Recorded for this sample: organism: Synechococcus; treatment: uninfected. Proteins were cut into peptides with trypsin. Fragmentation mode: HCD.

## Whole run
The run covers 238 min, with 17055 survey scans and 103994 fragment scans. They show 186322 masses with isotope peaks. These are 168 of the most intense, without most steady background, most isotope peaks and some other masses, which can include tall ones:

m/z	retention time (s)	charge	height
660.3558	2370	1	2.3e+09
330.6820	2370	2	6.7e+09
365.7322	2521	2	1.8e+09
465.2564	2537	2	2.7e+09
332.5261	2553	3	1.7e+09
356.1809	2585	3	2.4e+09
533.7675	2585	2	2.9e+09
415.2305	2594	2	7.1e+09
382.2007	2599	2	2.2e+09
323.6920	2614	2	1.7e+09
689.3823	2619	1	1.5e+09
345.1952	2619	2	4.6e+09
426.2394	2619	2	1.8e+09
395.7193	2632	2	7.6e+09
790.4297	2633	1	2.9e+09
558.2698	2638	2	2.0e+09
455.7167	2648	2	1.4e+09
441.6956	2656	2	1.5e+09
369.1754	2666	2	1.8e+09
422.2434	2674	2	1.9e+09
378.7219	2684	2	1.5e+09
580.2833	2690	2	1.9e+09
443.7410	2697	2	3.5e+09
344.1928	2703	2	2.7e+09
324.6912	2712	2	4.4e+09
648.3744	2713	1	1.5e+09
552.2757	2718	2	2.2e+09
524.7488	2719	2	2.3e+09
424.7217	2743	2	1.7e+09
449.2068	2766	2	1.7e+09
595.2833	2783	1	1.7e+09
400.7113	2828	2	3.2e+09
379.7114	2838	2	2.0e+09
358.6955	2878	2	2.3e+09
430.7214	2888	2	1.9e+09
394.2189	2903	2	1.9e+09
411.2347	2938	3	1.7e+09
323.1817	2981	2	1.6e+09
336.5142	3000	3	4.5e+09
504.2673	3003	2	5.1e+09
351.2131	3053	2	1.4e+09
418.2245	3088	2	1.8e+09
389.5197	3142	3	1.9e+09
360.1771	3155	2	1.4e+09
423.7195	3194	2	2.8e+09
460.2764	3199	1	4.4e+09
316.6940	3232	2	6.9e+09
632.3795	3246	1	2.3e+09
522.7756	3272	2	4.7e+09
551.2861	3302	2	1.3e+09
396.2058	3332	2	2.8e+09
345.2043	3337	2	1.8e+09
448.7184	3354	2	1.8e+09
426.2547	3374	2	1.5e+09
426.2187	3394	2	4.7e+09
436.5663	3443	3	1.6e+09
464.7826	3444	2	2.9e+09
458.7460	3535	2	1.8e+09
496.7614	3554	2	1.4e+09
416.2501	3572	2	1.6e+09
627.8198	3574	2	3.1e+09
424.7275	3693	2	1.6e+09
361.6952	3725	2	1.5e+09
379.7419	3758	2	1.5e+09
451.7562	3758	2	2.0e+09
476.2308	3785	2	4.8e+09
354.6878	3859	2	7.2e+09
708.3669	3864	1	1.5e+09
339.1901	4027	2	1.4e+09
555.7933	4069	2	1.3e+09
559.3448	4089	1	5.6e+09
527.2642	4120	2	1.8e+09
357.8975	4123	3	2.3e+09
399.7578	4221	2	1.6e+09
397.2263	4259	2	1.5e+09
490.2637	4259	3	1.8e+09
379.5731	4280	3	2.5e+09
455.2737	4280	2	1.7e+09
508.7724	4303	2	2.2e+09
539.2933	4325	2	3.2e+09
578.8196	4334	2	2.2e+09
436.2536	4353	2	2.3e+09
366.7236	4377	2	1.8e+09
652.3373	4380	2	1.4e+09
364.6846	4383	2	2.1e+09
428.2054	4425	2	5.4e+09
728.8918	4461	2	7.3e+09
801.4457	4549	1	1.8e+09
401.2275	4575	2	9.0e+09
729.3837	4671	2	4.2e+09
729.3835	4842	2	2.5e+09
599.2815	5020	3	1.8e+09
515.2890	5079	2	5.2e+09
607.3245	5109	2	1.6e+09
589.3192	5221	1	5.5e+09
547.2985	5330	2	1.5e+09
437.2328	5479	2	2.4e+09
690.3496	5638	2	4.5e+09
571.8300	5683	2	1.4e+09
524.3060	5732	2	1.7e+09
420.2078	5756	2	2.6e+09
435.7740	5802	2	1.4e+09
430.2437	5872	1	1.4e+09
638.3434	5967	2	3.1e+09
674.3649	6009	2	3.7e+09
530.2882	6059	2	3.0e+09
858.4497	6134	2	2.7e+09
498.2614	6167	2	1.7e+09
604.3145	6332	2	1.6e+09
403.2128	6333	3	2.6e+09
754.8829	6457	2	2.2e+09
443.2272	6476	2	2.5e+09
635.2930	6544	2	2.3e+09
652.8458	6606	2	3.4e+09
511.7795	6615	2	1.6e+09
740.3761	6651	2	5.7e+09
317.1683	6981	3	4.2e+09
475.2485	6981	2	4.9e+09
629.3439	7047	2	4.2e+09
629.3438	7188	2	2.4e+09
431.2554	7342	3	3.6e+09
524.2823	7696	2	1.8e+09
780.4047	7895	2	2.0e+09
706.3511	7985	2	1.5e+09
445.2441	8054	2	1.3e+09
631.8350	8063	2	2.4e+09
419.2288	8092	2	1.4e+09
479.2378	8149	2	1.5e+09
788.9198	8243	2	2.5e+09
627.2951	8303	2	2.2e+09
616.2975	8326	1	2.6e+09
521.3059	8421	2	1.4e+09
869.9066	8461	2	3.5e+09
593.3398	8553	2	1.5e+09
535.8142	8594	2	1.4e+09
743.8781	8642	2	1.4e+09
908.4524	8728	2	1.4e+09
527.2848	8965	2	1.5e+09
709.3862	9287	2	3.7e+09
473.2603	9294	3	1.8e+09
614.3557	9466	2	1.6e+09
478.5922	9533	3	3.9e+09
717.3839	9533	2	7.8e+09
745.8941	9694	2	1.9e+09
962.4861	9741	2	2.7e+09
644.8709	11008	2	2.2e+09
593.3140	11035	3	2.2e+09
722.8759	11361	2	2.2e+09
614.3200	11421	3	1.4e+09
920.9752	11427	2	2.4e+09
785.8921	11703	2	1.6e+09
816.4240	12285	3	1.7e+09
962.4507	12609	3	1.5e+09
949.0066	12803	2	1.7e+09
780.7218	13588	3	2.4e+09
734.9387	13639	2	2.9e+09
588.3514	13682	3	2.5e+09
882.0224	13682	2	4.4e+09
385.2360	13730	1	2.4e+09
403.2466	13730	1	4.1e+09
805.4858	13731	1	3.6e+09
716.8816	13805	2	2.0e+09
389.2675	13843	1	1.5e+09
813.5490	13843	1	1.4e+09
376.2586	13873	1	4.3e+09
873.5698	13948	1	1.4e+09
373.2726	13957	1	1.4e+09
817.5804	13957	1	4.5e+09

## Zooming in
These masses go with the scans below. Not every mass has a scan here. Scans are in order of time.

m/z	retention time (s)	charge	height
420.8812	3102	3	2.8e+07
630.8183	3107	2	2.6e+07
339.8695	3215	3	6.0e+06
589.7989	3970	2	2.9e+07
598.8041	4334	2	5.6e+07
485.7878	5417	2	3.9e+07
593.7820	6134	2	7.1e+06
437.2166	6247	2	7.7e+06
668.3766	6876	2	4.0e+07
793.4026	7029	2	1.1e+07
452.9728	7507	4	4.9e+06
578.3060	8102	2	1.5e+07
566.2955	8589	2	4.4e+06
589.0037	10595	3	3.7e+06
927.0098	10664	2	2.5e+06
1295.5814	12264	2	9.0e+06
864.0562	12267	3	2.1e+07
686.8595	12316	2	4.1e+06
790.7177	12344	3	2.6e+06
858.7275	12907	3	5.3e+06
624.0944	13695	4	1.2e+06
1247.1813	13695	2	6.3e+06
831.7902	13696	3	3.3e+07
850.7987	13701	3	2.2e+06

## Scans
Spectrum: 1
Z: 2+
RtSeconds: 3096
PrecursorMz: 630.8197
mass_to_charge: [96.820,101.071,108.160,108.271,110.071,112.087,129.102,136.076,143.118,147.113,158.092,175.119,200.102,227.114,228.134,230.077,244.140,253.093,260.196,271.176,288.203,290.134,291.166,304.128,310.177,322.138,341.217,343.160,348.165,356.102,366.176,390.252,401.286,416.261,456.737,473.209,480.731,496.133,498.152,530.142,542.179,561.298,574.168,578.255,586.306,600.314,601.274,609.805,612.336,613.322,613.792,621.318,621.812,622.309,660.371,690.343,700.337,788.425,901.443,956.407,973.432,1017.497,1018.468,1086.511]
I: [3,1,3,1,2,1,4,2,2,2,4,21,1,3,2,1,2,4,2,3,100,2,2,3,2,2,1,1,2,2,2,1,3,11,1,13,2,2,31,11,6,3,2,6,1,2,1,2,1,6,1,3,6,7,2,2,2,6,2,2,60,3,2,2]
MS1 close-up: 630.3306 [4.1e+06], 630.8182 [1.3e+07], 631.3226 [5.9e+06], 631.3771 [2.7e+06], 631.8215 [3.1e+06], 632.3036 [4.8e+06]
First choice: SRNDQVGTDLR
Estimated confidence: very strong
Peak identities:
288.203	y2
973.432	b9
175.119	y1
473.209	b4
622.309	prec-NH3++
621.812	prec-H2O++
788.425	y7
158.092	y1-NH3
561.298	y5
271.176	y2-NH3
227.114	b2-NH3
1017.497	y9
1086.511	b10
660.371	y6
244.140	b2
228.134	internal QV
956.407	b9-NH3
700.337	b6
343.160	internal DQV
601.274	b5
112.087	R-NH3 immonium
101.071	Q immonium
230.077	internal ND

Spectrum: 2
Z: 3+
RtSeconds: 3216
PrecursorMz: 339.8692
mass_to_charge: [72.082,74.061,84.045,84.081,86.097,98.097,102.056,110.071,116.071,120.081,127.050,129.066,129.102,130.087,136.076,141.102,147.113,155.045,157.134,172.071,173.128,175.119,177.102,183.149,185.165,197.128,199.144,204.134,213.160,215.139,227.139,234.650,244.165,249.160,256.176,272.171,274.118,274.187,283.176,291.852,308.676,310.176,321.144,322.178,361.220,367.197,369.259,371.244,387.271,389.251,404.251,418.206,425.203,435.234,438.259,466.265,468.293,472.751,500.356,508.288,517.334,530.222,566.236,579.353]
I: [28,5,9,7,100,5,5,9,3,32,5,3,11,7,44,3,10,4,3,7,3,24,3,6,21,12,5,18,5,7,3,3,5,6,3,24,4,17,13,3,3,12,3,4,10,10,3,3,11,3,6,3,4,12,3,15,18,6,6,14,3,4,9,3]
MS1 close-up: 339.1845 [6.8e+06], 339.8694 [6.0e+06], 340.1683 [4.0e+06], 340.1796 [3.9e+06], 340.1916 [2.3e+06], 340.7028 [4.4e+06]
First choice: GSHVHLIVR
Estimated confidence: weak
Peak identities:
86.097	L/I immonium
72.082	V immonium
175.119	y1
274.187	y2
387.271	y3
110.071	H immonium
500.356	y4
127.050	b2-H2O
256.176	y2-H2O
291.852	y7+++
369.259	y3-H2O

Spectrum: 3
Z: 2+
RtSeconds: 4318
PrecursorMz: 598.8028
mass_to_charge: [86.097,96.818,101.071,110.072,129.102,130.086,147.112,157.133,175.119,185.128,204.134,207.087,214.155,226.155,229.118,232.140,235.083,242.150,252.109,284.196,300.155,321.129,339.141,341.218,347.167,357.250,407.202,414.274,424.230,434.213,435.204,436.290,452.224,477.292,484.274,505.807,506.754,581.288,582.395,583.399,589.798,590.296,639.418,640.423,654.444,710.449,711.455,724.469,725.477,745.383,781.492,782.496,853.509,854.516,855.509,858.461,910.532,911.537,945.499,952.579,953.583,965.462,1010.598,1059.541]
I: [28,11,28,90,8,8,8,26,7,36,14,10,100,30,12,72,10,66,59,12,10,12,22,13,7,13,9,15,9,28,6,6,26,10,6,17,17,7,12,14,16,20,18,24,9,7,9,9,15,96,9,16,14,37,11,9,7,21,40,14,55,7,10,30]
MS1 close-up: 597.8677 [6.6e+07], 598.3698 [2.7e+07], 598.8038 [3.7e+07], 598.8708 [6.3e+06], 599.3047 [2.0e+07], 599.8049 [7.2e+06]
First choice: HNSIPTLSN[+0.9840]GR
Estimated confidence: very strong
Peak identities:
745.383	y7
110.072	H immonium
232.140	y2
252.109	b2
945.499	y9
1059.541	y10
434.213	b4-H2O
86.097	L/I immonium
452.224	b4
339.141	b3
590.296	prec-NH3++
589.798	prec-H2O++
321.129	b3-H2O
235.083	b2-NH3
424.230	a4
858.461	y8
965.462	b9
175.119	y1
347.167	y3

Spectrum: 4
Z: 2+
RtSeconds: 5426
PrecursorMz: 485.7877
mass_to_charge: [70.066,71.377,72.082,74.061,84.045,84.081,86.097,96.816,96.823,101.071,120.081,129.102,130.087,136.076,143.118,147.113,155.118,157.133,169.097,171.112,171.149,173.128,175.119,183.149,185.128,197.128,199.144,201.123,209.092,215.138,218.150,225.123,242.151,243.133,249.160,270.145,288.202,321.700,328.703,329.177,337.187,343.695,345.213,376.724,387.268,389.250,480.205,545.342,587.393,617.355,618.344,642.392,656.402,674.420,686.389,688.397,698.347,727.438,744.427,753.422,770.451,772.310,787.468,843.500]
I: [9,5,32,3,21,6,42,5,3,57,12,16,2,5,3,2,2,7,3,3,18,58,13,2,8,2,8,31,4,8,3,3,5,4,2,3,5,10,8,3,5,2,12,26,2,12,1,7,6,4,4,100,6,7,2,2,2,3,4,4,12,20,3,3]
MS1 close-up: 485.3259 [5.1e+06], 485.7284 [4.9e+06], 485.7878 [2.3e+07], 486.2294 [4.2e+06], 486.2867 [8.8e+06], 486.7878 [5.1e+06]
First choice: SLQPGVTLR
Estimated confidence: very strong
Peak identities:
642.392	y6
173.128	a2
101.071	Q immonium
86.097	L/I immonium
72.082	V immonium
201.123	b2
376.724	y7-H2O++
84.045	Q-NH3 immonium
175.119	y1
770.451	y7
389.250	y3
321.700	y6++
70.066	P immonium
215.138	internal TL
545.342	y5
242.151	internal LQ
288.202	y2
753.422	y7-NH3
74.061	T immonium
197.128	internal TL-H2O

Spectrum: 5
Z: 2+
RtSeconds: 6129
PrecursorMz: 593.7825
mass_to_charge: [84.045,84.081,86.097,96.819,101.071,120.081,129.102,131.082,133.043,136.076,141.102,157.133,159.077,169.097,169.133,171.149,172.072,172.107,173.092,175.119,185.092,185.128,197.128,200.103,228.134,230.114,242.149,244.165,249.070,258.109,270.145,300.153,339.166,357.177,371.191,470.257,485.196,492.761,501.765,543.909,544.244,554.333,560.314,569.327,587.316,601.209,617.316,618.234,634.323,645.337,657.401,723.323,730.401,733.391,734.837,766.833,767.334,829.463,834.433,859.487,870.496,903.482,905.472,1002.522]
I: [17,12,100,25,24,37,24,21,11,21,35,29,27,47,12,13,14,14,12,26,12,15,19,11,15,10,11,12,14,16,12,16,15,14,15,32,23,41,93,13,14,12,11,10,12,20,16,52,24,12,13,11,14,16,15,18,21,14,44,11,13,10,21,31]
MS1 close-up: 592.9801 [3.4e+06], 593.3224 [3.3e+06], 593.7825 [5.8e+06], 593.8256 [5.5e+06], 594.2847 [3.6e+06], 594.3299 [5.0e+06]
First choice: VGALEVPASNDD
Estimated confidence: strong
Peak identities:
86.097	L/I immonium
618.234	y6
470.257	b5
129.102	a2
601.209	y6-NH3
84.045	E-H2O immonium
228.134	b3
249.070	y2
569.327	b6

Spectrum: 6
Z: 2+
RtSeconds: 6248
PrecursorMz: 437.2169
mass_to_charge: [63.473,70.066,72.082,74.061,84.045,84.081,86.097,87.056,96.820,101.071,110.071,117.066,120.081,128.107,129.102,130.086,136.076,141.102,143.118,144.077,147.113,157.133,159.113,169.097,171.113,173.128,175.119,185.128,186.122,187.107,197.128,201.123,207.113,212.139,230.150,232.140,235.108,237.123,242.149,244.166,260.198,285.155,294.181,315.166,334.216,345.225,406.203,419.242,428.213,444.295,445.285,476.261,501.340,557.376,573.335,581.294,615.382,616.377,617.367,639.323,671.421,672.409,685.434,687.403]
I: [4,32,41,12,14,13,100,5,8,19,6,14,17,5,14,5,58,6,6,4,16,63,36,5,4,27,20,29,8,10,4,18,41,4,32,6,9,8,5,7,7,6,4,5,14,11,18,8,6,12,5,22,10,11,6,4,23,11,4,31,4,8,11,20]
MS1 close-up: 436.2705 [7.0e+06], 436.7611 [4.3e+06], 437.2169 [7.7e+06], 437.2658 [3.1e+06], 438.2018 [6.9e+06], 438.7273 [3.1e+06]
First choice: AYYGPFR
Estimated confidence: weak
Peak identities:
136.076	Y immonium
207.113	a2
70.066	P immonium
639.323	y5
476.261	y4
175.119	y1
120.081	F immonium
235.108	b2
419.242	y3
428.213	prec-H2O++

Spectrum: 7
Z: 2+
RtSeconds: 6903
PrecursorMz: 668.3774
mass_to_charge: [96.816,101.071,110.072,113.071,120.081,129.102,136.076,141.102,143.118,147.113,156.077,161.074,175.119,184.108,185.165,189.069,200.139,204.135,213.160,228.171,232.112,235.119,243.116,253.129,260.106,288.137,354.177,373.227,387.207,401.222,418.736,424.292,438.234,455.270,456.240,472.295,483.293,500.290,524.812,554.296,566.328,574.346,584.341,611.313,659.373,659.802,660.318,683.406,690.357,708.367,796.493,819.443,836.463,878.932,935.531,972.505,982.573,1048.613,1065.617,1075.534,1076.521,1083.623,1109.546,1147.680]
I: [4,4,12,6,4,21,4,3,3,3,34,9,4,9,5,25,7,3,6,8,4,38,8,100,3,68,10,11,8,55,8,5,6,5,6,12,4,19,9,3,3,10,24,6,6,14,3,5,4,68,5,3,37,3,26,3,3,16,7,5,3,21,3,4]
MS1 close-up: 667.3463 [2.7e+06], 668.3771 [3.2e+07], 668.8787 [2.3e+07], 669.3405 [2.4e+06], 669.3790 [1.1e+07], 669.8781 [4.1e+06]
First choice: GMVLVKPGSITPH
Estimated confidence: very strong
Peak identities:
253.129	y2
288.137	b3
708.367	y7
401.222	b4
235.119	y2-H2O
836.463	y8
156.077	y1
935.531	y9
189.069	b2
1083.623	b11
500.290	b5
1048.613	y10
472.295	a5
110.072	H immonium
373.227	a4
574.346	y11++
354.177	y3
524.812	y10++
161.074	a2
228.171	internal VK
418.736	y8++
1065.617	b11-H2O
659.373	prec-H2O++
611.313	y6
213.160	internal VL
185.165	internal VL-CO
690.357	y7-H2O
1147.680	y11
982.573	b10
819.443	y8-NH3
554.296	y5

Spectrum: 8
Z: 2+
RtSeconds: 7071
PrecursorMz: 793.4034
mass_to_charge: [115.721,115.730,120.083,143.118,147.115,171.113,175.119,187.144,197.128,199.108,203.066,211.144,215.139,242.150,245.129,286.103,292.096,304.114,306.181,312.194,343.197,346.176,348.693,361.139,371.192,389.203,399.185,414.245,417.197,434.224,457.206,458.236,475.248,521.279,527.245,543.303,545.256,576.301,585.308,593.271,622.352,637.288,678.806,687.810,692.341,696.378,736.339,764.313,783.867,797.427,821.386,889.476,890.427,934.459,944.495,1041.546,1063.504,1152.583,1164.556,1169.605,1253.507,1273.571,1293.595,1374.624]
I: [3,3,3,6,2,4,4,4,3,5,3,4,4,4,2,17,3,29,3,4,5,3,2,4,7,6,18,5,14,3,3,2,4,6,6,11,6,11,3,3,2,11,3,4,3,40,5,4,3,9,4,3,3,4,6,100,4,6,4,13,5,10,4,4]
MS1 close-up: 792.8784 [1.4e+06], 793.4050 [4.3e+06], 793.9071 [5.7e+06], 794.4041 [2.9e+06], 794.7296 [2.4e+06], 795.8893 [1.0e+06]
First choice: SDTIQPFTPGGAPAAR
Estimated confidence: very strong
Peak identities:
1041.546	y11
696.378	y8
304.114	b3
399.185	b4-H2O
286.103	b3-H2O
417.197	b4
1169.605	y12
576.301	y12-H2O++
797.427	y9
389.203	a4
527.245	b5-H2O
545.256	b5
1152.583	y12-NH3
521.279	y11++
944.495	y10
414.245	y4
343.197	internal TIQ
199.108	internal TP
242.150	internal IQ
215.139	internal TI
187.144	internal TI-CO
175.119	y1
171.113	internal TP-CO
203.066	b2
890.427	b8
346.176	internal PFT
585.308	y12++
120.083	F immonium
197.128	internal TI-H2O
245.129	internal PF
348.693	y8++

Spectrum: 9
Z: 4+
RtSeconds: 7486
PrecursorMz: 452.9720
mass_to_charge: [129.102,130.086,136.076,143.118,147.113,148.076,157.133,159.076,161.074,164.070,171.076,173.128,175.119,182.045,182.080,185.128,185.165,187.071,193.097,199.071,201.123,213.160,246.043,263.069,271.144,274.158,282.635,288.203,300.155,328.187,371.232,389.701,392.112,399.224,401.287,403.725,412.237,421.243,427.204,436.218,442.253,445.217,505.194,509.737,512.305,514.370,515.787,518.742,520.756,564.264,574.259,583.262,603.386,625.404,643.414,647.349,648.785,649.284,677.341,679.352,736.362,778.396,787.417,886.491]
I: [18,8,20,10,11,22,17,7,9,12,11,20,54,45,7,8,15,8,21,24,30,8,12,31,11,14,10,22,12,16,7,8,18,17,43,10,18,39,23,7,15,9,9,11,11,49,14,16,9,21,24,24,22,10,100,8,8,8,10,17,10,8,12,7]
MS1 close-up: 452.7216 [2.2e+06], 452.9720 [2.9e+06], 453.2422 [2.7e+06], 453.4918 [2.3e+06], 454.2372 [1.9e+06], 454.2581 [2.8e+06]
First choice: LVDALMEEETLHHDR at M+1
Estimated confidence: very strong
Peak identities:
175.119	y1
583.262	y9++
574.259	y9-H2O++
427.204	y3
564.264	y4
399.224	b4
518.742	y8++
328.187	b3
185.165	a2
300.155	internal DAL
512.305	b5
509.737	y8-H2O++
677.341	y5
282.635	y4++
445.217	y7-H2O++
213.160	b2
649.284	y10++ iso1
778.396	y6
389.701	y6++
648.785	y10++
371.232	a4

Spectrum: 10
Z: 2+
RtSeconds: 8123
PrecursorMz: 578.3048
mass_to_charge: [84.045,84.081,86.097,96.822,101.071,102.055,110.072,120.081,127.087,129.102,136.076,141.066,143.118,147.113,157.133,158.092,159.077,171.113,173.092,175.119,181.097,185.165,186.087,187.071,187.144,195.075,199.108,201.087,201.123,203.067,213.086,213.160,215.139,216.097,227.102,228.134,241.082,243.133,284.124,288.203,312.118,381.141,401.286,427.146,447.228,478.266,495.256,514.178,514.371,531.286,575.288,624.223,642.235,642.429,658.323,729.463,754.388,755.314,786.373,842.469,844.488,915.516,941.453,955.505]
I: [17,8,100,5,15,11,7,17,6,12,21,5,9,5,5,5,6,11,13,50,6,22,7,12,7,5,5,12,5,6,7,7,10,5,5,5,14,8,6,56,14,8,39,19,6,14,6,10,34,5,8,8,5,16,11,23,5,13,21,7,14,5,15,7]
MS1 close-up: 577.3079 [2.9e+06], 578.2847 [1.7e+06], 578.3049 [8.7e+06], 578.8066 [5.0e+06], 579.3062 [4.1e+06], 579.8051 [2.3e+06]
First choice: [-17.0265]-QEADSQLILR
Estimated confidence: very strong
Peak identities:
86.097	L/I immonium
288.203	y2
175.119	y1
401.286	y3
514.371	y4
729.463	y6
427.146	b4
84.045	a1
642.429	y5
101.071	Q immonium
844.488	y7
312.118	b3
241.082	b2
173.092	internal EA-CO
755.314	b7
187.071	internal AD
201.087	internal EA
102.055	E immonium
514.178	b5
624.223	b6-H2O
213.086	a2
159.077	internal AD-CO
203.067	internal DS
284.124	a3
158.092	y1-NH3
642.235	b6
216.097	internal SQ

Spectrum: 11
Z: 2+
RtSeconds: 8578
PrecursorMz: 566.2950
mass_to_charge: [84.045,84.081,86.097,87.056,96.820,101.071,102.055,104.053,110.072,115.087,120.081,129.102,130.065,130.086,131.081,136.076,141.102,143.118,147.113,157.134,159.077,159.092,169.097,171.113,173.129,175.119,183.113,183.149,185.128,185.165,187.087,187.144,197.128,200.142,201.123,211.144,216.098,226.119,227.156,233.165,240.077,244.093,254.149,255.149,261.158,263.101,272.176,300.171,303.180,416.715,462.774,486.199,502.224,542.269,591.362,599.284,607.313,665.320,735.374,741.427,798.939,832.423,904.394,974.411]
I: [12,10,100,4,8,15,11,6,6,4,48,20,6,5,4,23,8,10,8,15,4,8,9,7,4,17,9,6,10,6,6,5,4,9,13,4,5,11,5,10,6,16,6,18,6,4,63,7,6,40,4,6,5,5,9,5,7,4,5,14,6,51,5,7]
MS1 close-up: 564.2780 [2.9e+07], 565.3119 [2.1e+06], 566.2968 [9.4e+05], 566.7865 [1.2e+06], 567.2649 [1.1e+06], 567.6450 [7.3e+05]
First choice: WIPQMELSK
Estimated confidence: strong
Peak identities:
86.097	L/I immonium
272.176	a2
832.423	y7
416.715	y7++
129.102	y1-H2O
101.071	Q immonium
84.045	E-H2O immonium
102.055	E immonium
84.081	K-NH3 immonium
159.092	W immonium
147.113	y1
300.171	b2
607.313	y5
486.199	internal PQME
104.053	M immonium
599.284	internal PQMEL
130.086	y1-NH3
735.374	y6

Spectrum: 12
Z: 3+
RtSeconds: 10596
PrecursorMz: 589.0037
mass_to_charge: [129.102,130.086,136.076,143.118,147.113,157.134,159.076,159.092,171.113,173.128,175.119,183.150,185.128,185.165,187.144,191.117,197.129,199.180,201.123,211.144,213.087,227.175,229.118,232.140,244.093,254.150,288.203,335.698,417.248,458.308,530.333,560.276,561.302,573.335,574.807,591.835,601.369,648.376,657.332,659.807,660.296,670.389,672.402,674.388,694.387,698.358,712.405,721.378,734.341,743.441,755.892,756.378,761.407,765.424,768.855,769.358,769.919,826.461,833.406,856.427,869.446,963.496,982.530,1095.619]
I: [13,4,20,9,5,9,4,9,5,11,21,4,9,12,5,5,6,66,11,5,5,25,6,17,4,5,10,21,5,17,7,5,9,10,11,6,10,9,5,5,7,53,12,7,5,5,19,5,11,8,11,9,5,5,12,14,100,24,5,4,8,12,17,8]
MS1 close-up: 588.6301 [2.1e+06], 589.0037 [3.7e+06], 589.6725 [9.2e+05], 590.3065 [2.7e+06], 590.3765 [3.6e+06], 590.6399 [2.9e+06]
First choice: LLDQIRDQLPDAVLR
Estimated confidence: very strong
Peak identities:
769.919	y13++
199.180	a2
670.389	y6
227.175	b2
826.461	y14++
335.698	y6++
175.119	y1
712.405	y12++
458.308	y4
982.530	b8
201.123	internal LD-CO
573.335	y5
288.203	y2
648.376	y11++
143.118	internal AV-CO
1095.619	b9
591.835	y10++
229.118	internal LD
761.407	y13-NH3++
211.144	internal LP
213.087	internal PD
171.113	internal AV
244.093	internal DQ
183.150	internal LP-CO

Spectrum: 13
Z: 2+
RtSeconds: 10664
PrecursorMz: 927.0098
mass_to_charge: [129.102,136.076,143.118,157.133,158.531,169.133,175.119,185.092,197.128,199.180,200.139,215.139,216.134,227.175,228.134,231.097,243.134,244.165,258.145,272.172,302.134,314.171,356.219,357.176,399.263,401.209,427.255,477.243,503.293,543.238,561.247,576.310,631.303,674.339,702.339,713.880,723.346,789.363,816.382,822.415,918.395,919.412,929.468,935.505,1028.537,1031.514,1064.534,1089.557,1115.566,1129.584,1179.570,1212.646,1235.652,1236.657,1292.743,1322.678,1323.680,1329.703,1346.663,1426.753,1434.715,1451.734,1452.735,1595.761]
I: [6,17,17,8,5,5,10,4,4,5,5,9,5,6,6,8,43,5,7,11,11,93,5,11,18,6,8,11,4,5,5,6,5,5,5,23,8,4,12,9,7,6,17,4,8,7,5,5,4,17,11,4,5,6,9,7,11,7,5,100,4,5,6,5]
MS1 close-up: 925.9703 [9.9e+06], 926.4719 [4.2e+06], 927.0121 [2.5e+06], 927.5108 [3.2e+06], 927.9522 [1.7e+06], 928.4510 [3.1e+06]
First choice: LEAIPSLTVINATEEPR
Estimated confidence: strong
Peak identities:
1426.753	y13
314.171	b3
243.134	b2
713.880	y13++
399.263	a4
929.468	y8
1129.584	y10
816.382	y7
302.134	internal ATE
272.172	y2
175.119	y1
215.139	a2
427.255	b4
231.097	internal TE
1028.537	y9
1329.703	y12
228.134	internal IN
631.303	y5
200.139	internal IN-CO
702.339	y6
185.092	internal PS

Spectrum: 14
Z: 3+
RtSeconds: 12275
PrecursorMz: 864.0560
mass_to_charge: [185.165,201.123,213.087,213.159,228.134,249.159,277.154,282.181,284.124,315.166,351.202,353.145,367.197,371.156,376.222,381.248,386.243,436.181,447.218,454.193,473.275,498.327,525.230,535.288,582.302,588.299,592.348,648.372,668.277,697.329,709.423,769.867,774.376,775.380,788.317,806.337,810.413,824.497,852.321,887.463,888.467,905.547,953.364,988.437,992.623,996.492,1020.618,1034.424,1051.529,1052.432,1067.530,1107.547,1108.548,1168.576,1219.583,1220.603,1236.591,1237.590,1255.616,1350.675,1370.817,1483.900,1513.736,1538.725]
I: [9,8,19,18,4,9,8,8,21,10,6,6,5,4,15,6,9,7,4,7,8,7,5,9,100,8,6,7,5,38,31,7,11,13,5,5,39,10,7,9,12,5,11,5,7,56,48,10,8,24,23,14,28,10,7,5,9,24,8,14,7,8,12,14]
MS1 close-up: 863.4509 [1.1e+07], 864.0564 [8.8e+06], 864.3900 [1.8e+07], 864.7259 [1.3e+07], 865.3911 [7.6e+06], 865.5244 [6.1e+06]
First choice: SINASDM[+15.9949]AM[+15.9949]VPDASTAWIDPFYR
Estimated confidence: very strong
Peak identities:
582.302	y4
996.492	y7
810.413	y6
697.329	y5
1237.590	y10-H2O
1052.432	b10
1067.530	y8
284.124	internal PDA
213.087	internal PD
1538.725	y13
953.364	b9
1168.576	y9
315.166	b3
1034.424	b10-H2O
1255.616	y10
201.123	b2
769.867	y13++
806.337	b8
988.437	b10-CH4SO
788.317	b8-H2O
371.156	internal PDAS
228.134	internal IN
Probably co-isolated: VLYLEGYLWDSPAAK (2+, m/z 862.95): b2 213.159, b3 376.222, y6 588.299, y7 774.376, y8 887.463, y10 1107.547, y11 1236.591

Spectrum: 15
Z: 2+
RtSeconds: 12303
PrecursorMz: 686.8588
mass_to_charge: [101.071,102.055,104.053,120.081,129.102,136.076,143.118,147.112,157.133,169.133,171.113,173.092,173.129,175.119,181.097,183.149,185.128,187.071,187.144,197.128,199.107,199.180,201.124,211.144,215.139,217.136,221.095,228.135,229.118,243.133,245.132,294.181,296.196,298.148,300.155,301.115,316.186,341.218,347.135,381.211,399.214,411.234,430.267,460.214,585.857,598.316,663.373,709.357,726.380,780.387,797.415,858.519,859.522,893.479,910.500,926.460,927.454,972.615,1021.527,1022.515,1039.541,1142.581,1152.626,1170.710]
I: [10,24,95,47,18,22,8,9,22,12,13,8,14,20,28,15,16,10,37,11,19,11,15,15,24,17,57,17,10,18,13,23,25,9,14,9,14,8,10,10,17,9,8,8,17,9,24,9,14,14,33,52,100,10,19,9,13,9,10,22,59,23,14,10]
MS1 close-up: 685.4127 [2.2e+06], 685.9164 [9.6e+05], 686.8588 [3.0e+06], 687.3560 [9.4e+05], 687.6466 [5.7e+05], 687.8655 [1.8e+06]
First choice: LGELNAQALELMA
Estimated confidence: very strong
Peak identities:
104.053	M immonium
1039.541	b10
221.095	y2
797.415	b8
102.055	E immonium
1022.515	b10-NH3
910.500	b9
300.155	b3
780.387	b8-NH3
726.380	b7
1152.626	b11
171.113	b2
101.071	Q immonium
1021.527	b10-H2O
893.479	b9-NH3
709.357	b7-NH3
598.316	b6
143.118	a2

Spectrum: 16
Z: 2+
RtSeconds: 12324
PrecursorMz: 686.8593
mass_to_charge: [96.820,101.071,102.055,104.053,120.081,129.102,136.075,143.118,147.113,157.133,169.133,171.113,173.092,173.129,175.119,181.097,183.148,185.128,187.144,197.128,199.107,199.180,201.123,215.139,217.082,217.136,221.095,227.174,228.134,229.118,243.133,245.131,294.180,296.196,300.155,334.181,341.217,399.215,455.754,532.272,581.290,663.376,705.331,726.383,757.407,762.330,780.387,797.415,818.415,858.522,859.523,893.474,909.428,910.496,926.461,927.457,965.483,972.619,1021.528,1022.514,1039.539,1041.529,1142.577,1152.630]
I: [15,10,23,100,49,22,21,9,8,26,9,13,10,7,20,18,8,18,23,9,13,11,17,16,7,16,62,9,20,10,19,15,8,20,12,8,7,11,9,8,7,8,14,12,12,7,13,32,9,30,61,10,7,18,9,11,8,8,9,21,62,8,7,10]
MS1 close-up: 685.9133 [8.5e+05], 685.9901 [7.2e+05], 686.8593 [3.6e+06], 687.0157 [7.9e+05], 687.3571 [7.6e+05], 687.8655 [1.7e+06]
Same precursor as scan 15 and at about the same time. The peaks in common include scan 15's b2, b3, b7, b8, b9, b10, b11 and y2.
First choice: LGELNAQALELMA
Estimated confidence: very strong
Peak identities:
104.053	M immonium
221.095	y2
1039.539	b10
797.415	b8
102.055	E immonium
1022.514	b10-NH3
910.496	b9
780.387	b8-NH3
171.113	b2
726.383	b7
300.155	b3
1152.630	b11
893.474	b9-NH3
101.071	Q immonium
1021.528	b10-H2O
143.118	a2
334.181	y3
581.290	b6-NH3

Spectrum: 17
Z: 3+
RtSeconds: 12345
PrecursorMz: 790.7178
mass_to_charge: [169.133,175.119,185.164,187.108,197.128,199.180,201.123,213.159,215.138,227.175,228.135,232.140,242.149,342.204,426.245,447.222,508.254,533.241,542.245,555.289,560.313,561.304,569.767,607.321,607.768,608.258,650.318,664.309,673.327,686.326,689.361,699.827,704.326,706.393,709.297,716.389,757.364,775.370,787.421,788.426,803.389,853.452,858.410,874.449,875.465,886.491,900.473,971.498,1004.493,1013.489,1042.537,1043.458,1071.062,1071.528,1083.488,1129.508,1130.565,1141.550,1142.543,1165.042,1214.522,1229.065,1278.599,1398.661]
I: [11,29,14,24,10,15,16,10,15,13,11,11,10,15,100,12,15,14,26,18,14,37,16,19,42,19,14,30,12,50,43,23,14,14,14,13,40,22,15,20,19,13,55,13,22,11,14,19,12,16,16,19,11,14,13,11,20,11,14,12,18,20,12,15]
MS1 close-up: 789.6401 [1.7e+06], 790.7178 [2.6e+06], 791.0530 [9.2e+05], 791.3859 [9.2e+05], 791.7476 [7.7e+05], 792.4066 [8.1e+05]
First choice: DM[+15.9949]VQNHLTQMLAITAMEPPGR at M+1
Estimated confidence: strong
Peak identities:
426.245	y4
858.410	y8
686.326	y6
607.768	b10++
757.364	y7
664.309	b11++
175.119	y1
542.245	b9++
699.827	b12++
971.498	y9
1214.522	b10
555.289	y5
1042.537	y10
1398.661	b12
215.138	internal LT
533.241	b9-H2O++
1083.488	b9
874.449	y16-H2O++
232.140	y2
228.135	internal VQ
197.128	internal LT-H2O

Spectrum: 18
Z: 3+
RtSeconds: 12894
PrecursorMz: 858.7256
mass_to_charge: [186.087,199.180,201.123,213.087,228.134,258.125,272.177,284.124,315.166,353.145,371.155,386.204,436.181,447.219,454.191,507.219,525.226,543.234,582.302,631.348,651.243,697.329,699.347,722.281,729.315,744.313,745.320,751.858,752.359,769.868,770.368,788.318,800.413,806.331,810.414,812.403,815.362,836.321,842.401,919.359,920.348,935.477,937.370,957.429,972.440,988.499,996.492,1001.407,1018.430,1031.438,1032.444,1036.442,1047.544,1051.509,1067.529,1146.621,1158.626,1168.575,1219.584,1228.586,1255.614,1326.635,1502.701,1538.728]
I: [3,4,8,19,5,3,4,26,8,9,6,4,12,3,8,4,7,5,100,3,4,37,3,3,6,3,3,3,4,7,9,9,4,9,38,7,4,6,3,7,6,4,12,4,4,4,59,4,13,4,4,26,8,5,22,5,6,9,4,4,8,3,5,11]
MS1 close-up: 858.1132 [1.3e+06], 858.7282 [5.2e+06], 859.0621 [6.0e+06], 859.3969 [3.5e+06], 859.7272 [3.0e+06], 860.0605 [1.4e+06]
Compared with scan 14, the neutral mass is about 15.99 Da lighter. Shared peaks include scan 14's y5, y6, y7, y8, y9, y10, y13 and y13++. Moved by the same mass: that scan's b9 to 937.370, b10 to 1036.442.
First choice: SINASDM[+15.9949]AMVPDASTAWIDPFYR
Estimated confidence: very strong
Peak identities:
582.302	y4
996.492	y7
810.414	y6
697.329	y5
284.124	internal PDA
1036.442	b10
1067.529	y8
213.087	internal PD
1018.430	b10-H2O
937.370	b9
1538.728	y13
770.368	y13++ iso1
806.331	b8
1168.575	y9
788.318	b8-H2O
1255.614	y10
201.123	b2
315.166	b3
769.868	y13++
919.359	b9-H2O
920.348	b9-NH3
371.155	internal PDAS
228.134	internal IN
386.204	b4
972.440	b10-CH4SO
1326.635	y11
258.125	internal AW
186.087	internal NA

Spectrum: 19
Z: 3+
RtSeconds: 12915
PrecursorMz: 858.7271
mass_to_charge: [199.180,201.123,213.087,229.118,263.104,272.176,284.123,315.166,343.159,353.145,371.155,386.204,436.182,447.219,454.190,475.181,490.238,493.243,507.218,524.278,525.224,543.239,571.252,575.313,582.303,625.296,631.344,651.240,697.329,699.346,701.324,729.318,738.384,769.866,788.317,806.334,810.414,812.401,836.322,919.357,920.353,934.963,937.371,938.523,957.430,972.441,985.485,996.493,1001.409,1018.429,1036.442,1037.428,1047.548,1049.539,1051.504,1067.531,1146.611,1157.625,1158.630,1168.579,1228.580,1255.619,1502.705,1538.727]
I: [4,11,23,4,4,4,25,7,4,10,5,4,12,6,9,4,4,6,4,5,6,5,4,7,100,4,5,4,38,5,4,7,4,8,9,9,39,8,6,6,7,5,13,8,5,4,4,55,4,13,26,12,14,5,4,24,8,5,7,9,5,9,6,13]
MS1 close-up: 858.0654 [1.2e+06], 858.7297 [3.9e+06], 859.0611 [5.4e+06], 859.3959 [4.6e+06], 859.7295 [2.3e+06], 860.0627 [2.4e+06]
Same precursor as scan 18 and at about the same time. The peaks in common include scan 18's y5, y6, y7, y8, y9, y10, y13 and y13++.
First choice: SINASDM[+15.9949]AMVPDASTAWIDPFYR
Estimated confidence: very strong
Peak identities:
582.303	y4
996.493	y7
810.414	y6
697.329	y5
1036.442	b10
284.123	internal PDA
1067.531	y8
213.087	internal PD
1538.727	y13
1018.429	b10-H2O
937.371	b9
201.123	b2
1255.619	y10
788.317	b8-H2O
1168.579	y9
806.334	b8
769.866	y13++
315.166	b3
920.353	b9-NH3
919.357	b9-H2O
543.239	internal PDASTA
371.155	internal PDAS
972.441	b10-CH4SO
386.204	b4
490.238	y7-NH3++
229.118	internal ID

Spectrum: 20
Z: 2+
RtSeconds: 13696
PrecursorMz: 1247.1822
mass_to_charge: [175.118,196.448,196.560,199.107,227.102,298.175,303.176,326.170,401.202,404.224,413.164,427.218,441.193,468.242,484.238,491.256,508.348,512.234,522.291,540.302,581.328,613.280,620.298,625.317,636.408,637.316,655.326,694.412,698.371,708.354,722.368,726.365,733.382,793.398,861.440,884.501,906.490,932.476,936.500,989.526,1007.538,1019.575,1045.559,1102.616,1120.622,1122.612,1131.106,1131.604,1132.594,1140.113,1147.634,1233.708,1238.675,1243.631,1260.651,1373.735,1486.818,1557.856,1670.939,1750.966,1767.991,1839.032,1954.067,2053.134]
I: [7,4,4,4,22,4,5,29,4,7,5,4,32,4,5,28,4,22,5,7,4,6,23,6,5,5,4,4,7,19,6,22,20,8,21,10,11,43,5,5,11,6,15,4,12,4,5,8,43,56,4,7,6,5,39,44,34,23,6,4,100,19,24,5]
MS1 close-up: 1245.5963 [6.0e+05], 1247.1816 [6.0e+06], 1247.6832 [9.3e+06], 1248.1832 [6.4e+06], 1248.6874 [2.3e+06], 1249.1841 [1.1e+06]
First choice: LTPEVDAPLALLQSIAQLESTQR
Estimated confidence: very strong
Peak identities:
1767.991	y16
1140.113	y21++
1373.735	y12
932.476	y8
1132.594	y10
1260.651	y11
1486.818	y13
441.193	internal PEVD
326.170	internal PEV
491.256	y4
1954.067	y18
1557.856	y14
620.298	y5
726.365	b7
512.234	internal PEVDA
227.102	internal PE
861.440	y7
733.382	y6
1839.032	y17
708.354	b7-H2O
1045.559	y9
1120.622	b11
1007.538	b10
884.501	y16++
1131.604	y21-NH3++
404.224	y3
175.118	y1
698.371	a7
540.302	b5
1233.708	b12
1670.939	y15
1238.675	prec-NH3++
637.316	b6-H2O
1131.106	y21-H2O++
936.500	b9
2053.134	y19
522.291	b5-H2O
1243.631	y11-NH3
636.408	internal PLALLQ
303.176	y2
989.526	b10-H2O
199.107	internal TP
655.326	b6
427.218	internal TPEV
1102.616	b11-H2O
1750.966	y16-NH3
508.348	internal PLALL

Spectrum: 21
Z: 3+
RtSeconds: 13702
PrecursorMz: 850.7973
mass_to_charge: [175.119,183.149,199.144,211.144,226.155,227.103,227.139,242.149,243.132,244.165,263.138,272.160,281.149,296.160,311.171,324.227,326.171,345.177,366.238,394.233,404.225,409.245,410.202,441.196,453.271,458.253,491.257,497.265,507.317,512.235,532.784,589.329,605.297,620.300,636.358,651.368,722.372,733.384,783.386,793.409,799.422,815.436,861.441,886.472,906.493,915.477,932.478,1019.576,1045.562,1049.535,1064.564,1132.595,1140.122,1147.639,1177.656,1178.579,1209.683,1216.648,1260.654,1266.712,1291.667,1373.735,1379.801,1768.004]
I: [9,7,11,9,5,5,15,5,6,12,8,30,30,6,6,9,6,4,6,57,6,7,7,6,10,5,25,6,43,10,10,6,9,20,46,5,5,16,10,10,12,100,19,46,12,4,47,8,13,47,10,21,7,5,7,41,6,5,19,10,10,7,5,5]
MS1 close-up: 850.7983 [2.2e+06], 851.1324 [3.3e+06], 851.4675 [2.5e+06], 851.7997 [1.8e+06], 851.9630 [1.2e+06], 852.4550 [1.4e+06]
Against scan 20, the neutral mass is about 57.02 Da heavier. Recurring here: that scan's y7, y8, y9, y10, y11, y12, y16 and y21++. Shifted by that mass: that scan's b7 to 783.386, b10 to 1064.564, b11 to 1177.656.
First choice: [+57.0215]-LTPEVDAPLALLQSIAQLESTQR
Estimated confidence: weak
Peak identities:
932.478	y8
272.160	b2
491.257	y4
1132.595	y10
620.300	y5
861.441	y7
1260.654	y11
733.384	y6
1045.562	y9
244.165	a2
1064.564	b10
783.386	b7
512.235	internal PEVDA
175.119	y1
1373.735	y12
1140.122	y21++
1177.656	b11
326.171	internal PEV
441.196	internal PEVD
404.225	y3
1768.004	y16

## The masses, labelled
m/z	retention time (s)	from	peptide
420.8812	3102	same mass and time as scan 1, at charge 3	SRNDQVGTDLR
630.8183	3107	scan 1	SRNDQVGTDLR
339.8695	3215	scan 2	GSHVHLIVR (uncertain)
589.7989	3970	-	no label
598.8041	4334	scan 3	HNSIPTLSN[+0.9840]GR
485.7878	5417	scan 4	SLQPGVTLR
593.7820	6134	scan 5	VGALEVPASNDD
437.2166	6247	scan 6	AYYGPFR (uncertain)
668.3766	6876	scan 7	GMVLVKPGSITPH
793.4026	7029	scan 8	SDTIQPFTPGGAPAAR
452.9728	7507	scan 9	LVDALMEEETLHHDR at M+1
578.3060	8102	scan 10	[-17.0265]-QEADSQLILR
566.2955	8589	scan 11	WIPQMELSK
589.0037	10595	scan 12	LLDQIRDQLPDAVLR
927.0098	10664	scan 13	LEAIPSLTVINATEEPR
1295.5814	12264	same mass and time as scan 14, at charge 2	SINASDM[+15.9949]AM[+15.9949]VPDASTAWIDPFYR
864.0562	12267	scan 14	SINASDM[+15.9949]AM[+15.9949]VPDASTAWIDPFYR
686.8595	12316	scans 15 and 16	LGELNAQALELMA
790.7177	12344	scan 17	DM[+15.9949]VQNHLTQMLAITAMEPPGR at M+1
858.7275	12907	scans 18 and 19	SINASDM[+15.9949]AMVPDASTAWIDPFYR
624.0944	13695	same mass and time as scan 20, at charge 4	LTPEVDAPLALLQSIAQLESTQR
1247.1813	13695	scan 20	LTPEVDAPLALLQSIAQLESTQR
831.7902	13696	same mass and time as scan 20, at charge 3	LTPEVDAPLALLQSIAQLESTQR
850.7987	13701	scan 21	[+57.0215]-LTPEVDAPLALLQSIAQLESTQR (uncertain)